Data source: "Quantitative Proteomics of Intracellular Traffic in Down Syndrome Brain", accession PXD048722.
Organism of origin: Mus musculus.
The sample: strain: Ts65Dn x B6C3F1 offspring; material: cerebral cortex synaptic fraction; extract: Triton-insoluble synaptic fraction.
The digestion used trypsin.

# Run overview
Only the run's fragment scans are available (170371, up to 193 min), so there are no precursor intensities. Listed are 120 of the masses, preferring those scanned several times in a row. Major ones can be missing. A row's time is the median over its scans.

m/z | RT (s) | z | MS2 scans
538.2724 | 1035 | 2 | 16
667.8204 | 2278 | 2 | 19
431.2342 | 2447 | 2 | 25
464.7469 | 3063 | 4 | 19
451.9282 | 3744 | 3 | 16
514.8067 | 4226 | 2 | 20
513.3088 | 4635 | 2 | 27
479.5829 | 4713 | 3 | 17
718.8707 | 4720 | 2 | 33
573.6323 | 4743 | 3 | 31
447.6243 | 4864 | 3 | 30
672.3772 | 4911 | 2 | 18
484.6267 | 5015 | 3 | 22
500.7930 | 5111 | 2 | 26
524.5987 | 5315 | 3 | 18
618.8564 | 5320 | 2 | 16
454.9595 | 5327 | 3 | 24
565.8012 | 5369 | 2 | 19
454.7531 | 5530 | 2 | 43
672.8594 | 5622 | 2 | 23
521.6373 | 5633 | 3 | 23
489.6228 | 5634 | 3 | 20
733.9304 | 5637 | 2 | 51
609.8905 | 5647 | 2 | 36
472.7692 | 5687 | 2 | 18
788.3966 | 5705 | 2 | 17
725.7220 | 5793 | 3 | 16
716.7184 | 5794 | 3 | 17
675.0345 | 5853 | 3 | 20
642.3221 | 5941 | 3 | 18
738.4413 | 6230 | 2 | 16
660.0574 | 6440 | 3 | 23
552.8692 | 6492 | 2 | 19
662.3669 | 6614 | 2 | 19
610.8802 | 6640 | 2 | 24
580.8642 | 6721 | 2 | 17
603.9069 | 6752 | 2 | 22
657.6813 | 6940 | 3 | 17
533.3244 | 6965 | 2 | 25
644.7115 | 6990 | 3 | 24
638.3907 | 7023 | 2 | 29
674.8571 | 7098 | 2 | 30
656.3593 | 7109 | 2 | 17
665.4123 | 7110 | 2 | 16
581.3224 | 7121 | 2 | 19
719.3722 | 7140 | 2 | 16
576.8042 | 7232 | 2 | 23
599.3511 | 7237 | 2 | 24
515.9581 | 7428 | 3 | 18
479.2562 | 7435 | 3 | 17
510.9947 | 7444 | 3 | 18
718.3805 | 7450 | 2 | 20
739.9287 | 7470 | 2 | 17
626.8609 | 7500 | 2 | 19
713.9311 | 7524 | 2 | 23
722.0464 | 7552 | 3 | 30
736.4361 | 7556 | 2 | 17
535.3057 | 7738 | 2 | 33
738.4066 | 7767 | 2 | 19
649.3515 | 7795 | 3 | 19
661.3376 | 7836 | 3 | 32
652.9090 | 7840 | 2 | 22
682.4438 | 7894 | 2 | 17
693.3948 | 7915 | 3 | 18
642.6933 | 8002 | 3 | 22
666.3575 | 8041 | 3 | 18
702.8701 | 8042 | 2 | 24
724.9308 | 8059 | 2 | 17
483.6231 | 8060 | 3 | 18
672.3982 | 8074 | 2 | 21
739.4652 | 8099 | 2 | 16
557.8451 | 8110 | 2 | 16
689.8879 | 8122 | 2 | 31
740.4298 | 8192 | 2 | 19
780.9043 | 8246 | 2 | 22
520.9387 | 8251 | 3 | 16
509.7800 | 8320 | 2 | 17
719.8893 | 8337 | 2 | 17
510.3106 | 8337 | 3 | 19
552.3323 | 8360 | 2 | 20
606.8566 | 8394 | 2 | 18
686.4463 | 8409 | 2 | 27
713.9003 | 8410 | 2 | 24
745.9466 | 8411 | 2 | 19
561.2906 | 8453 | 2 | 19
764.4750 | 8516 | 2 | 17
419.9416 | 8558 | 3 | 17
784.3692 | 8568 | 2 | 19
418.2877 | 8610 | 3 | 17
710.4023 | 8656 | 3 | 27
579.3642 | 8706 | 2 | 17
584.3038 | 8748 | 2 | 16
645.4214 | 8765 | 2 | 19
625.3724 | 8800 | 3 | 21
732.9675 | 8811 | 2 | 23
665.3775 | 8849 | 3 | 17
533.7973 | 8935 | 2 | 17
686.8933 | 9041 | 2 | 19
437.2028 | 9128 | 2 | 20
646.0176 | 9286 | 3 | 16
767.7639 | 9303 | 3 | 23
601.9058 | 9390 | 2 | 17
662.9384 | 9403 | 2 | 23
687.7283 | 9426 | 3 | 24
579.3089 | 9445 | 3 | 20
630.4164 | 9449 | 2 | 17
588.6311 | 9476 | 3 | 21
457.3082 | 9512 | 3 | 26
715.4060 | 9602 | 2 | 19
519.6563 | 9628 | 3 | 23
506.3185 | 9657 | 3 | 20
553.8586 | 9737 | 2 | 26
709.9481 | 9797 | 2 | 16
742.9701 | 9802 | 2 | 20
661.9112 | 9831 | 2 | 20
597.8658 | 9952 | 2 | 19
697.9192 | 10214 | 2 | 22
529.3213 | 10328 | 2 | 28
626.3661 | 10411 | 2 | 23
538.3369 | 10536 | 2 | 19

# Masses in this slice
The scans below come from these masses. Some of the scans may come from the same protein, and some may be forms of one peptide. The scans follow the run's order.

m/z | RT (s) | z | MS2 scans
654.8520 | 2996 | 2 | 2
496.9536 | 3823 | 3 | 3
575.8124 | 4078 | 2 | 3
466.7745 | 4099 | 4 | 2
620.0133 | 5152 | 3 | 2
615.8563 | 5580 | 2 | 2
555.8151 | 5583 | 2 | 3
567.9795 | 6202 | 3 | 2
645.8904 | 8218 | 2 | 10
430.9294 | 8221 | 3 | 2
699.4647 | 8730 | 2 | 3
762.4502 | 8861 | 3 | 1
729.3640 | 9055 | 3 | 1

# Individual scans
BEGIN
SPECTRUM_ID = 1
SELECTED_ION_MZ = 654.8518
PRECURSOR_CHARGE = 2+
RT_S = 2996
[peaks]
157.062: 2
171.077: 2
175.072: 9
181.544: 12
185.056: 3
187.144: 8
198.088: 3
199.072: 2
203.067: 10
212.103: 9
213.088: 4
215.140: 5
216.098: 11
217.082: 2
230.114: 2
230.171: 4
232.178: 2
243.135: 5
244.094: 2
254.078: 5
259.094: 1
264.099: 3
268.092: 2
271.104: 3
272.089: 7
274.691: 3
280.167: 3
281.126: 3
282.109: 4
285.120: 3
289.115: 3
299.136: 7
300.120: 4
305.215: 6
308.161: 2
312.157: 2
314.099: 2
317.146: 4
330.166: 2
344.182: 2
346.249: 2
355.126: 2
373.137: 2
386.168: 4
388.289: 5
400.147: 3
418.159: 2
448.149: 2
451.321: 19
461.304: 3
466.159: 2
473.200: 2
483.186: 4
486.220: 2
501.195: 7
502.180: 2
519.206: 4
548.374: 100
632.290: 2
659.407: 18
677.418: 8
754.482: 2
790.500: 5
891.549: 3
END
Peptide call: DSSQTLEPK(+304.21) (very high, 99%)
Peak labels: a2 = 175.07, b2-H2O = 185.06, internal TL-CO = 187.14, internal SQ-H2O = 198.09, b2 = 203.07, internal QT-H2O = 212.10, internal TL = 215.14, internal SQ = 216.10, internal QT = 230.11, internal LE = 243.14, b3-H2O = 272.09, internal SQT-H2O = 299.14, intact tag = 305.22, internal SQT = 317.15, internal TLE = 344.18, b4-H2O = 400.15, b4 = 418.16, y1 = 451.32, b5-H2O = 501.20, b5-NH3 = 502.18, b5 = 519.21, y2 = 548.37, b6 = 632.29, y3-H2O = 659.41, y3 = 677.42, y4 = 790.50, y5 = 891.55

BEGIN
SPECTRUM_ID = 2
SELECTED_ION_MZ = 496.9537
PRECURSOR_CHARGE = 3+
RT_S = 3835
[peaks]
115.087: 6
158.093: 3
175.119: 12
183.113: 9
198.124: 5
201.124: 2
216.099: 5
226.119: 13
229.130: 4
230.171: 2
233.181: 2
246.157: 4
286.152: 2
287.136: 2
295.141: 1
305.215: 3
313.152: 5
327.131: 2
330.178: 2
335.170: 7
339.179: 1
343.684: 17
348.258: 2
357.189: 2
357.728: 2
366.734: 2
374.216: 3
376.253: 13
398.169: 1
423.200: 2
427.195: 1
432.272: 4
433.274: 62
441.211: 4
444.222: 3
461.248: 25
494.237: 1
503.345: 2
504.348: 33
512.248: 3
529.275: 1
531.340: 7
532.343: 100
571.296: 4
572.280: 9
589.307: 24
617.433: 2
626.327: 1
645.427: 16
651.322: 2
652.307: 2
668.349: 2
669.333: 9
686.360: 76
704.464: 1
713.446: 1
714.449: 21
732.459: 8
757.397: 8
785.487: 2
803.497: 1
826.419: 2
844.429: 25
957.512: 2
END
Peptide call: (+304.21)-AGVISAPQSQAR (very high, 99%)
Peak labels: y1-NH3 = 158.09, y1 = 175.12, internal IS-H2O = 183.11, internal PQ-CO = 198.12, internal IS = 201.12, internal QS = 216.10, internal PQ = 226.12, y2-NH3 = 229.13, y2 = 246.16, y5-H2O++ = 286.15, internal SQA = 287.14, internal PQS-H2O = 295.14, intact tag = 305.22, internal PQS = 313.15, y6-NH3++ = 335.17, y6++ = 343.68, a1 = 348.26, y3-NH3 = 357.19, y3 = 374.22, b1 = 376.25, b2 = 433.27, internal PQSQ = 441.21, y4-NH3 = 444.22, y4 = 461.25, a3 = 504.35, internal PQSQA = 512.25, b3 = 532.34, y5-H2O = 571.30, y5-NH3 = 572.28, y5 = 589.31, a4 = 617.43, b4 = 645.43, y6-H2O = 668.35, y6-NH3 = 669.33, y6 = 686.36, a5 = 704.46, b5-H2O = 714.45, b5 = 732.46, y7 = 757.40, b6-H2O = 785.49, b6 = 803.50, y8-H2O = 826.42, y8 = 844.43, y9 = 957.51

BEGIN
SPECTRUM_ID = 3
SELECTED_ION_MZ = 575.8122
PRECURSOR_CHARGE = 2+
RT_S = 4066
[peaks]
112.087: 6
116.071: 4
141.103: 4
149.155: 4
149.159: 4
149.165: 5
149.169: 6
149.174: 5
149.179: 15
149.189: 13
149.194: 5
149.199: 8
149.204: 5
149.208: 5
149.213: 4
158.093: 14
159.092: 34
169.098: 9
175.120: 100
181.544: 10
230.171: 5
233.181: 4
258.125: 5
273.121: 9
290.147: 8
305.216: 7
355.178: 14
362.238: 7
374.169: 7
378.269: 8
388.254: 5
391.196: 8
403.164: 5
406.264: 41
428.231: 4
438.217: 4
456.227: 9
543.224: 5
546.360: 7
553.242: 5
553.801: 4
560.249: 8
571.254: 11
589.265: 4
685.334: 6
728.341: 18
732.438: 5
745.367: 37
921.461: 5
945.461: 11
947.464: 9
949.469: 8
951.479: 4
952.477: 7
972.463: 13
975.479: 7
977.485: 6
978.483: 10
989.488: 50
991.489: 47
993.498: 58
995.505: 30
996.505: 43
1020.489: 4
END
Peptide call: (+304.21)-TPAWTDR (high, 90%)
Peak labels: immonium R-NH3 = 112.09, y1-NH3 = 158.09, immonium W = 159.09, y1 = 175.12, y2-NH3 = 273.12, y2 = 290.15, intact tag = 305.22, internal PAW = 355.18, y3-NH3 = 374.17, a1 = 378.27, y3 = 391.20, internal WTD = 403.16, b1 = 406.26, internal PAWT = 456.23, a3 = 546.36, y4-NH3 = 560.25, internal PAWTD = 571.25, y6-NH3 = 728.34, y6 = 745.37

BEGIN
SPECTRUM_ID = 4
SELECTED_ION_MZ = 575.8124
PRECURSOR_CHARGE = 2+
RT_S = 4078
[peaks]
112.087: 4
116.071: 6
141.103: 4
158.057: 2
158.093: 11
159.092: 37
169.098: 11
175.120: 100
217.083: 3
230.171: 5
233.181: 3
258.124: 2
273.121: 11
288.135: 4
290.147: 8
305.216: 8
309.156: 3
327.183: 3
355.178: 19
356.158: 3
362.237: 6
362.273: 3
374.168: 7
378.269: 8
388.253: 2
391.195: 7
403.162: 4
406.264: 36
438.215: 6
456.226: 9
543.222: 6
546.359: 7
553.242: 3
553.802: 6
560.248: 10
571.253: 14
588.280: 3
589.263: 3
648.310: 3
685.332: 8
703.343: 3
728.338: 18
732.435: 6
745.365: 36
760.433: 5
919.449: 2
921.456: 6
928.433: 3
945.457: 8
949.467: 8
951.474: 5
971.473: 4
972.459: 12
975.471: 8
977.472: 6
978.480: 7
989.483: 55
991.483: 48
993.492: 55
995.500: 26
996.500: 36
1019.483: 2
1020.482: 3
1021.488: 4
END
The same precursor as scan 3 and at about the same time. Shared peaks include that scan's b1, y1, y2, y3 and y6.
Peptide call: (+304.21)-TPAWTDR (high, 95%)
Peak labels: immonium R-NH3 = 112.09, y1-NH3 = 158.09, immonium W = 159.09, y1 = 175.12, y2-NH3 = 273.12, y2 = 290.15, intact tag = 305.22, internal PAW = 355.18, y3-NH3 = 374.17, a1 = 378.27, y3 = 391.20, internal WTD = 403.16, b1 = 406.26, internal PAWT = 456.23, a3 = 546.36, y4-NH3 = 560.25, internal PAWTD = 571.25, y5 = 648.31, y6-NH3 = 728.34, a4 = 732.44, y6 = 745.37, b4 = 760.43

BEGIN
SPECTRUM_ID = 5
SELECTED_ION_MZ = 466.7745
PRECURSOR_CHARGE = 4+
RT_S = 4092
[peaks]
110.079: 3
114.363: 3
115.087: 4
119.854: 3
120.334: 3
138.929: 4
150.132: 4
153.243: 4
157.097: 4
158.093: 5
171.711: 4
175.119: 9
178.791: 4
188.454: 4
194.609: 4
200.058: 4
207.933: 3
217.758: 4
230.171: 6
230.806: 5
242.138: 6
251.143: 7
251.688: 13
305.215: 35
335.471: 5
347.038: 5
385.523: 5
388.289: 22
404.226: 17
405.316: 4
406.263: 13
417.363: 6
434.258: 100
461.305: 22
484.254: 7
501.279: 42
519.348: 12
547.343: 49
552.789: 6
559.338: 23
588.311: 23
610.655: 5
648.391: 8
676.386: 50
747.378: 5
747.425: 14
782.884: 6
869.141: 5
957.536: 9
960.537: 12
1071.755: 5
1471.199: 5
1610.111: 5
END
Peptide call: (+304.21)-EIEAPK(+304.21)SPGTAR (very high, 99%)
Peak labels: y1-NH3 = 158.09, y1 = 175.12, y5-H2O++ = 242.14, y5++ = 251.14, intact tag = 305.22, y4 = 404.23, a1 = 406.26, b1 = 434.26, y5-NH3 = 484.25, y5 = 501.28, a2 = 519.35, b2 = 547.34, y8++ = 559.34, y6 = 588.31, a3 = 648.39, b3 = 676.39, b4 = 747.43

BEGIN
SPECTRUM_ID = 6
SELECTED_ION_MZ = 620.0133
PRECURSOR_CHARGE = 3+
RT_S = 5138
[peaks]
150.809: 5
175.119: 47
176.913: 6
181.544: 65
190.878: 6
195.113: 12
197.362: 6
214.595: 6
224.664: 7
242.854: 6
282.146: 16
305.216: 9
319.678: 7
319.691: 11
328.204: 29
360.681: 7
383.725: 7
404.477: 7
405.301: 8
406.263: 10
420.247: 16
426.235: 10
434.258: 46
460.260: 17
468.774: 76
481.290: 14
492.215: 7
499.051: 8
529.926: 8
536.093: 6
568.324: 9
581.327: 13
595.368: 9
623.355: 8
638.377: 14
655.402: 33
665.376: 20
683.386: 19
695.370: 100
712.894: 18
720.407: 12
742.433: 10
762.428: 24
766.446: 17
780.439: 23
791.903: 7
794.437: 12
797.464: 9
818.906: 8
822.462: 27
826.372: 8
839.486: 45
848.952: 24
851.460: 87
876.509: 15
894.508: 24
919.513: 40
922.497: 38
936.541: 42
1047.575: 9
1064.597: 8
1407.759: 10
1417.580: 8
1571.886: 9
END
Peptide call: (+304.21)-EFGGVGAPPSPGVARR (very high, 99%)
Peak labels: y1 = 175.12, internal PP = 195.11, internal PPS = 282.15, intact tag = 305.22, y6-NH3++ = 319.69, y6++ = 328.20, a1 = 406.26, y8++ = 420.25, b1 = 434.26, y9-NH3++ = 460.26, y9++ = 468.77, internal PGVAR = 481.29, b2 = 581.33, y6-NH3 = 638.38, y6 = 655.40, b4 = 695.37, y15++ = 712.89, y7 = 742.43, a5 = 766.45, b5 = 794.44, y8-NH3 = 822.46, y8 = 839.49, b6 = 851.46, a7 = 894.51, y9-NH3 = 919.51, b7 = 922.50, y9 = 936.54, y11-NH3 = 1047.58, y11 = 1064.60, y15-NH3 = 1407.76

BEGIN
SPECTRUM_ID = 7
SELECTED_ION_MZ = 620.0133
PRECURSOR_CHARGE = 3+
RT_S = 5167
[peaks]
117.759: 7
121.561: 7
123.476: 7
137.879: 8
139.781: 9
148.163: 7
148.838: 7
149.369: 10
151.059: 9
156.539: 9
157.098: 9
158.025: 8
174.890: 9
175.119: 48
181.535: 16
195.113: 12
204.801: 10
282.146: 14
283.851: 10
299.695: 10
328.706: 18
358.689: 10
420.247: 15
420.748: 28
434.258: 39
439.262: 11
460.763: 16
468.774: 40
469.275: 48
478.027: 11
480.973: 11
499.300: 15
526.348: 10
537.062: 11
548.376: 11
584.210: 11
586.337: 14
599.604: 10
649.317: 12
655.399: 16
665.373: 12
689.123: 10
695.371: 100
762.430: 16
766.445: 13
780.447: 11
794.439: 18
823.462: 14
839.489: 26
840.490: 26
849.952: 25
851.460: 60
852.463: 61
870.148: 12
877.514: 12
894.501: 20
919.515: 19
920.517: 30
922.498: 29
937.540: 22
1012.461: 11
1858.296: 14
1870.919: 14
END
The same precursor as scan 6 and at about the same time. Recurring here: that scan's b5, b6, b7, y1, y6, y8, y8++ and y9++.
Peptide call: (+304.21)-EFGGVGAPPSPGVARR (very high, 99%)
Peak labels: y1 = 175.12, internal PPS = 282.15, y8++ = 420.25, b1 = 434.26, y9++ = 468.77, y6 = 655.40, b4 = 695.37, a5 = 766.45, b5 = 794.44, a6 = 823.46, y8 = 839.49, y8 iso1 = 840.49, b6 = 851.46, b6 iso1 = 852.46, a7 = 894.50, y9-NH3 = 919.52, b7 = 922.50

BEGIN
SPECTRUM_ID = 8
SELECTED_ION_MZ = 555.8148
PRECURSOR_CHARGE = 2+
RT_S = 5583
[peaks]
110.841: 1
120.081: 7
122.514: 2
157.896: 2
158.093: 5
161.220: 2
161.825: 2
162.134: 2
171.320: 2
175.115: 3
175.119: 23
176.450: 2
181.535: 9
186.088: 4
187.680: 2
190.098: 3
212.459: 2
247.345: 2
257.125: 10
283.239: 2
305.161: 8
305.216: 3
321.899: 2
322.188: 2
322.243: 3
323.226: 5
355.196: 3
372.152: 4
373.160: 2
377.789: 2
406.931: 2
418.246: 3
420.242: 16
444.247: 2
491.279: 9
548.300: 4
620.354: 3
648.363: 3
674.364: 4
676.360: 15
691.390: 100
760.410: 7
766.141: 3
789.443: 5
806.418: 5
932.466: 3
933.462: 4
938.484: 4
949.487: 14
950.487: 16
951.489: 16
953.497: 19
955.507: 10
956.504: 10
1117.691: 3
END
Peptide call: (+304.21)-N(+0.98)AGQIFR (very high, 99%)
Peak labels: immonium F = 120.08, y1-NH3 = 158.09, y1 = 175.12, internal GQ = 186.09, internal AGQ = 257.13, y2-NH3 = 305.16, intact tag = 305.22, y2 = 322.19, y3-NH3 = 418.25, b1 = 420.24, b2 = 491.28, b3 = 548.30, y5 = 620.35, a4 = 648.36, y6-NH3 = 674.36, b4 = 676.36, y6 = 691.39, b5 = 789.44

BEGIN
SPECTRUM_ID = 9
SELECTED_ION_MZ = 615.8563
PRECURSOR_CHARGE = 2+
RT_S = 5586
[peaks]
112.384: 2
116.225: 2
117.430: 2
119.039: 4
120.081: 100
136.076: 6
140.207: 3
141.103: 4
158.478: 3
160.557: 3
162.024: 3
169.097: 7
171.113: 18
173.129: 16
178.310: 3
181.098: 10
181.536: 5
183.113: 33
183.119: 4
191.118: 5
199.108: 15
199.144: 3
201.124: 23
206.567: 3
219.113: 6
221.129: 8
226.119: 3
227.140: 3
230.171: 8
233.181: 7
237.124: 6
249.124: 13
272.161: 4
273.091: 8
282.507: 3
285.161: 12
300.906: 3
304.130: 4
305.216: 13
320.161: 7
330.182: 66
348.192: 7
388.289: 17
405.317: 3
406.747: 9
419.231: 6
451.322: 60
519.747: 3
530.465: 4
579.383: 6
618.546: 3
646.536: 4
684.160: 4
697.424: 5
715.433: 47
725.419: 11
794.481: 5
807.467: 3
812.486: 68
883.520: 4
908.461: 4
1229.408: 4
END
Peptide call: VTFAPTYK(+304.21) (high, 95%)
Peak labels: immonium F = 120.08, immonium Y = 136.08, internal AP-CO = 141.10, internal AP = 169.10, internal PT-CO = 171.11, a2 = 173.13, internal PT-H2O = 181.10, b2-H2O = 183.11, internal FA-CO = 191.12, internal PT = 199.11, b2 = 201.12, internal FA = 219.11, internal TF-CO = 221.13, internal TF = 249.12, intact tag = 305.22, internal TFA = 320.16, b3-H2O = 330.18, b3 = 348.19, y4++ = 406.75, b4 = 419.23, y1 = 451.32, y3-H2O = 697.42, y3 = 715.43, y4-H2O = 794.48, y4 = 812.49, y5 = 883.52

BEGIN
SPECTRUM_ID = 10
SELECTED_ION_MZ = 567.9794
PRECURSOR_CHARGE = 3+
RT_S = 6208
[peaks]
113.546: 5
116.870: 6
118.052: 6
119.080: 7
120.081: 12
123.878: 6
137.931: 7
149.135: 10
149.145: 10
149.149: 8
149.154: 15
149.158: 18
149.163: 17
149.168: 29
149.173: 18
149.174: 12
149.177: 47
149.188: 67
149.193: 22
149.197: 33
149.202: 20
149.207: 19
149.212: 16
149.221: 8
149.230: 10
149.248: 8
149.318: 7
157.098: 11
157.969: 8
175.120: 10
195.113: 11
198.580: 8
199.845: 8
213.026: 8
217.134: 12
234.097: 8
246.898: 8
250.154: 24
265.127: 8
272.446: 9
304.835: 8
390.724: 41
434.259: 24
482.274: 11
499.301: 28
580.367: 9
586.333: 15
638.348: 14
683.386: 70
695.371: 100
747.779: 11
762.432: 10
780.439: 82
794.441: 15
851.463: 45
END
Compared with scan 6, this peptide measures about 156.10 Da lighter. The peaks in common include that scan's b1, b4, b5, b6 and y1. Moved by the same mass, divided by the ion's charge: scan 6's y6 to 499.30 (y5 here), y6++ to 250.15 (y5++ here), y7 to 586.33 (y6 here), y8 to 683.39 (y7 here), y9 to 780.44 (y8 here).
Peptide call: (+304.21)-EFGGVGAPPSPGVAR (very high, 99%)
Peak labels: immonium F = 120.08, internal GV = 157.10, y1 = 175.12, internal PP = 195.11, y5++ = 250.15, y8++ = 390.72, b1 = 434.26, y5-NH3 = 482.27, y5 = 499.30, y6 = 586.33, b3 = 638.35, y7 = 683.39, b4 = 695.37, y8-H2O = 762.43, y8 = 780.44, b5 = 794.44, b6 = 851.46

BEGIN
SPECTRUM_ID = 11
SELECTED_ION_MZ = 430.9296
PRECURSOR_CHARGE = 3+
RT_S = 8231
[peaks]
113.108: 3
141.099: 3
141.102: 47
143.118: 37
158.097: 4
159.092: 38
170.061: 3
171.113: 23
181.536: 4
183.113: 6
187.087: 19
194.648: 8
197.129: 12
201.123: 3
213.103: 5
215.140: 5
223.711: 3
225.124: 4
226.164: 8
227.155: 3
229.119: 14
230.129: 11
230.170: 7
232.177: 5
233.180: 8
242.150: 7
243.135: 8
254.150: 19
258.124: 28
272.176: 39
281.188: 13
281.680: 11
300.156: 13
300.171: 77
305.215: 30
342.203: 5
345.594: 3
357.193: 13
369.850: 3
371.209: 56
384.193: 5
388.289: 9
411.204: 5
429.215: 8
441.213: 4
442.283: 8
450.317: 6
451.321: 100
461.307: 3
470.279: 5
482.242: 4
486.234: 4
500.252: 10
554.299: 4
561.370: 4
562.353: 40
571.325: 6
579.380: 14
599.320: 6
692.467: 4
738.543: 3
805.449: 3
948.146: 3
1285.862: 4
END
Peptide call: LWAVELQK(+304.21) (very high, 99%)
Peak labels: internal AV-CO = 143.12, immonium W = 159.09, internal AV = 171.11, internal VE-CO = 201.12, internal EL-CO = 215.14, internal EL-H2O = 225.12, y1++ = 226.16, internal VE = 229.12, internal WA-CO = 230.13, internal LQ = 242.15, internal EL = 243.14, internal WA = 258.12, a2 = 272.18, y2-NH3++ = 281.68, internal AVE = 300.16, b2 = 300.17, intact tag = 305.22, internal VEL = 342.20, internal WAV = 357.19, b3 = 371.21, a4 = 442.28, y1 = 451.32, b4 = 470.28, internal WAVE = 486.23, y2-H2O = 561.37, y2-NH3 = 562.35, a5 = 571.33, y2 = 579.38, b5 = 599.32, y3 = 692.47

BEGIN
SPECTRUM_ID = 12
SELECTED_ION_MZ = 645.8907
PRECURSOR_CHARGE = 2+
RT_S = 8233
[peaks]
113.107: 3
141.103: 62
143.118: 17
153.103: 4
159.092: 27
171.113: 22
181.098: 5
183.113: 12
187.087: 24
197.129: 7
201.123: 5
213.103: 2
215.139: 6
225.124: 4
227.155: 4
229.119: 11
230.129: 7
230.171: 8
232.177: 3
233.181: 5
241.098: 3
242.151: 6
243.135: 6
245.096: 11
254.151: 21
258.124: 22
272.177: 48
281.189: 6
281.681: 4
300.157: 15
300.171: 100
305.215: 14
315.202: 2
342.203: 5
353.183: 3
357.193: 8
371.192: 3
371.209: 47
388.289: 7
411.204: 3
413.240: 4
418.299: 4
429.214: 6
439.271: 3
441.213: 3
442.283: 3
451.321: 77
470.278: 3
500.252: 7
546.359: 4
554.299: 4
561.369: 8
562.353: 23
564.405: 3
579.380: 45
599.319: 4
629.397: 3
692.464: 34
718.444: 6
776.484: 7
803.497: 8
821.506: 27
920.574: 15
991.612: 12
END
The same neutral mass as scan 11, in a different charge state and at about the same time. Shared peaks include that scan's b2, b3, b4, b5, y1, y2 and y3.
Peptide call: LWAVELQK(+304.21) (very high, 99%)
Peak labels: internal AV-CO = 143.12, immonium W = 159.09, internal AV = 171.11, internal VE-CO = 201.12, internal EL-CO = 215.14, internal EL-H2O = 225.12, internal VE = 229.12, internal WA-CO = 230.13, internal LQ = 242.15, internal EL = 243.14, internal WA = 258.12, a2 = 272.18, internal AVE = 300.16, b2 = 300.17, intact tag = 305.22, internal VEL = 342.20, internal ELQ-H2O = 353.18, internal WAV = 357.19, internal ELQ = 371.19, b3 = 371.21, internal AVEL = 413.24, a4 = 442.28, y1 = 451.32, b4 = 470.28, y2-H2O = 561.37, y2-NH3 = 562.35, y2 = 579.38, b5 = 599.32, y3 = 692.46, y4-H2O = 803.50, y4 = 821.51, y5 = 920.57, y6 = 991.61

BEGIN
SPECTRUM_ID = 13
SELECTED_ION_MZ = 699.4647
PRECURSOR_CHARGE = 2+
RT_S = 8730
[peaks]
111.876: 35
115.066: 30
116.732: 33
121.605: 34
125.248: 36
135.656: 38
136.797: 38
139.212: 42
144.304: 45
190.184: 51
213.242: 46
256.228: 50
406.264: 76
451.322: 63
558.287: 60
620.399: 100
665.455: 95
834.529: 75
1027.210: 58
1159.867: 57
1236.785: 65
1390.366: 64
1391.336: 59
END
Peptide call: (+304.21)-TITITLK(+304.21) (very high, 99%)
Peak labels: b1 = 406.26, y1 = 451.32, b3 = 620.40, y3 = 665.46, b5 = 834.53

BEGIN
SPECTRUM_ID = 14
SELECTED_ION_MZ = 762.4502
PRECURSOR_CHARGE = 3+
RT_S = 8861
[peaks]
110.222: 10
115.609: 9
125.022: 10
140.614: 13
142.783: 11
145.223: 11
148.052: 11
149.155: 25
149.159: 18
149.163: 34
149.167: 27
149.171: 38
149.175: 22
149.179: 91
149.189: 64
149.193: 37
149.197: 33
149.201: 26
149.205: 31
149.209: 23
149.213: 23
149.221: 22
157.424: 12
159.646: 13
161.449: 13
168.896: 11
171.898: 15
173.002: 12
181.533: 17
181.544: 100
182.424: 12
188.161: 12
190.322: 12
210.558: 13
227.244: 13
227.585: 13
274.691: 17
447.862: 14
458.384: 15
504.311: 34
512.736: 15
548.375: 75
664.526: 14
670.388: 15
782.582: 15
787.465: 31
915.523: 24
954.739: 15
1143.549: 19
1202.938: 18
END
Peptide call: (+304.21)-AQPSVQISPVLTPDPK(+304.21) (high, 90%)
Peak labels: y2++ = 274.69, b2 = 504.31, y2 = 548.38, b4-H2O = 670.39, b5 = 787.47, b6 = 915.52

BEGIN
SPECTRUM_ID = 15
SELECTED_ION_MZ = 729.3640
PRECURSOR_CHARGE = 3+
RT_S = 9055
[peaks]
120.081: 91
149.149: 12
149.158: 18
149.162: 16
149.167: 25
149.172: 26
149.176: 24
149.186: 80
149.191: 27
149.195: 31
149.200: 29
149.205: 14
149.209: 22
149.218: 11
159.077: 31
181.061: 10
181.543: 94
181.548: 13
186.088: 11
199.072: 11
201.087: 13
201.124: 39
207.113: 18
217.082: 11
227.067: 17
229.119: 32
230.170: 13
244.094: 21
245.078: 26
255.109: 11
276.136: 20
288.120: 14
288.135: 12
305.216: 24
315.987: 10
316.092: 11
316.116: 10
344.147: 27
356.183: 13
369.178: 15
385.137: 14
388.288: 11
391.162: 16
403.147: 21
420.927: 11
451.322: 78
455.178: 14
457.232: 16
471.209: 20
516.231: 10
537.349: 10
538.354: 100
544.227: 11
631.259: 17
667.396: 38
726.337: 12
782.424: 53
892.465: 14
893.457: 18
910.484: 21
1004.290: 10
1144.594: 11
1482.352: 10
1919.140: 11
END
Peptide call: SAEDLDLLNASFQDESK(+304.21) (very high, 99%)
Peak labels: immonium F = 120.08, b2 = 159.08, b3 = 288.12, intact tag = 305.22, internal AED = 316.12, internal DLD = 344.15, b4-H2O = 385.14, internal FQD = 391.16, b4 = 403.15, y1 = 451.32, internal DLDL = 457.23, b5 = 516.23, y2 = 538.35, b6 = 631.26, y3 = 667.40, b7-H2O = 726.34, y4 = 782.42, y5-NH3 = 893.46, y5 = 910.48, y7 = 1144.59

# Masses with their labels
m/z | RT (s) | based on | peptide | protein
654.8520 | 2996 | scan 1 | DSSQTLEPK(+304.21) | Synj1
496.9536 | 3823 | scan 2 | (+304.21)-AGVISAPQSQAR | Synj1
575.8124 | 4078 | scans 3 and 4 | (+304.21)-TPAWTDR | Synj1 (or a close relative)
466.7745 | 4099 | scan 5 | (+304.21)-EIEAPK(+304.21)SPGTAR | Synj1
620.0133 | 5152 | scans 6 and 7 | (+304.21)-EFGGVGAPPSPGVARR | Synj1
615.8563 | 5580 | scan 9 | VTFAPTYK(+304.21) | Synj1
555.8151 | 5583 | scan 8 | (+304.21)-N(+0.98)AGQIFR | Synj1
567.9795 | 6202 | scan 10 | (+304.21)-EFGGVGAPPSPGVAR | Synj1
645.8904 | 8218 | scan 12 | LWAVELQK(+304.21) | Synj1
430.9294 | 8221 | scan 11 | LWAVELQK(+304.21) | Synj1
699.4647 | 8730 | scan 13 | (+304.21)-TITITLK(+304.21) | Synj1
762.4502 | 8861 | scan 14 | (+304.21)-AQPSVQISPVLTPDPK(+304.21) | Synj1
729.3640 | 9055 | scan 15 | SAEDLDLLNASFQDESK(+304.21) | Synj1

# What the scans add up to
- Scans 1, 2, 3, 4, 5, 6, 7, 8, 9, 10, 11, 12, 13, 14 and 15: 12 peptides of Synaptojanin-1 (Synj1, Q8CHC4). These scans cover residues 610-617, 765-771, 778-785, 801-807, 820-836, 963-969, 1095-1103, 1138-1165, 1199-1210 and 1343-1358 of its 1574 residues. 1 of the peptides could also come from a close relative.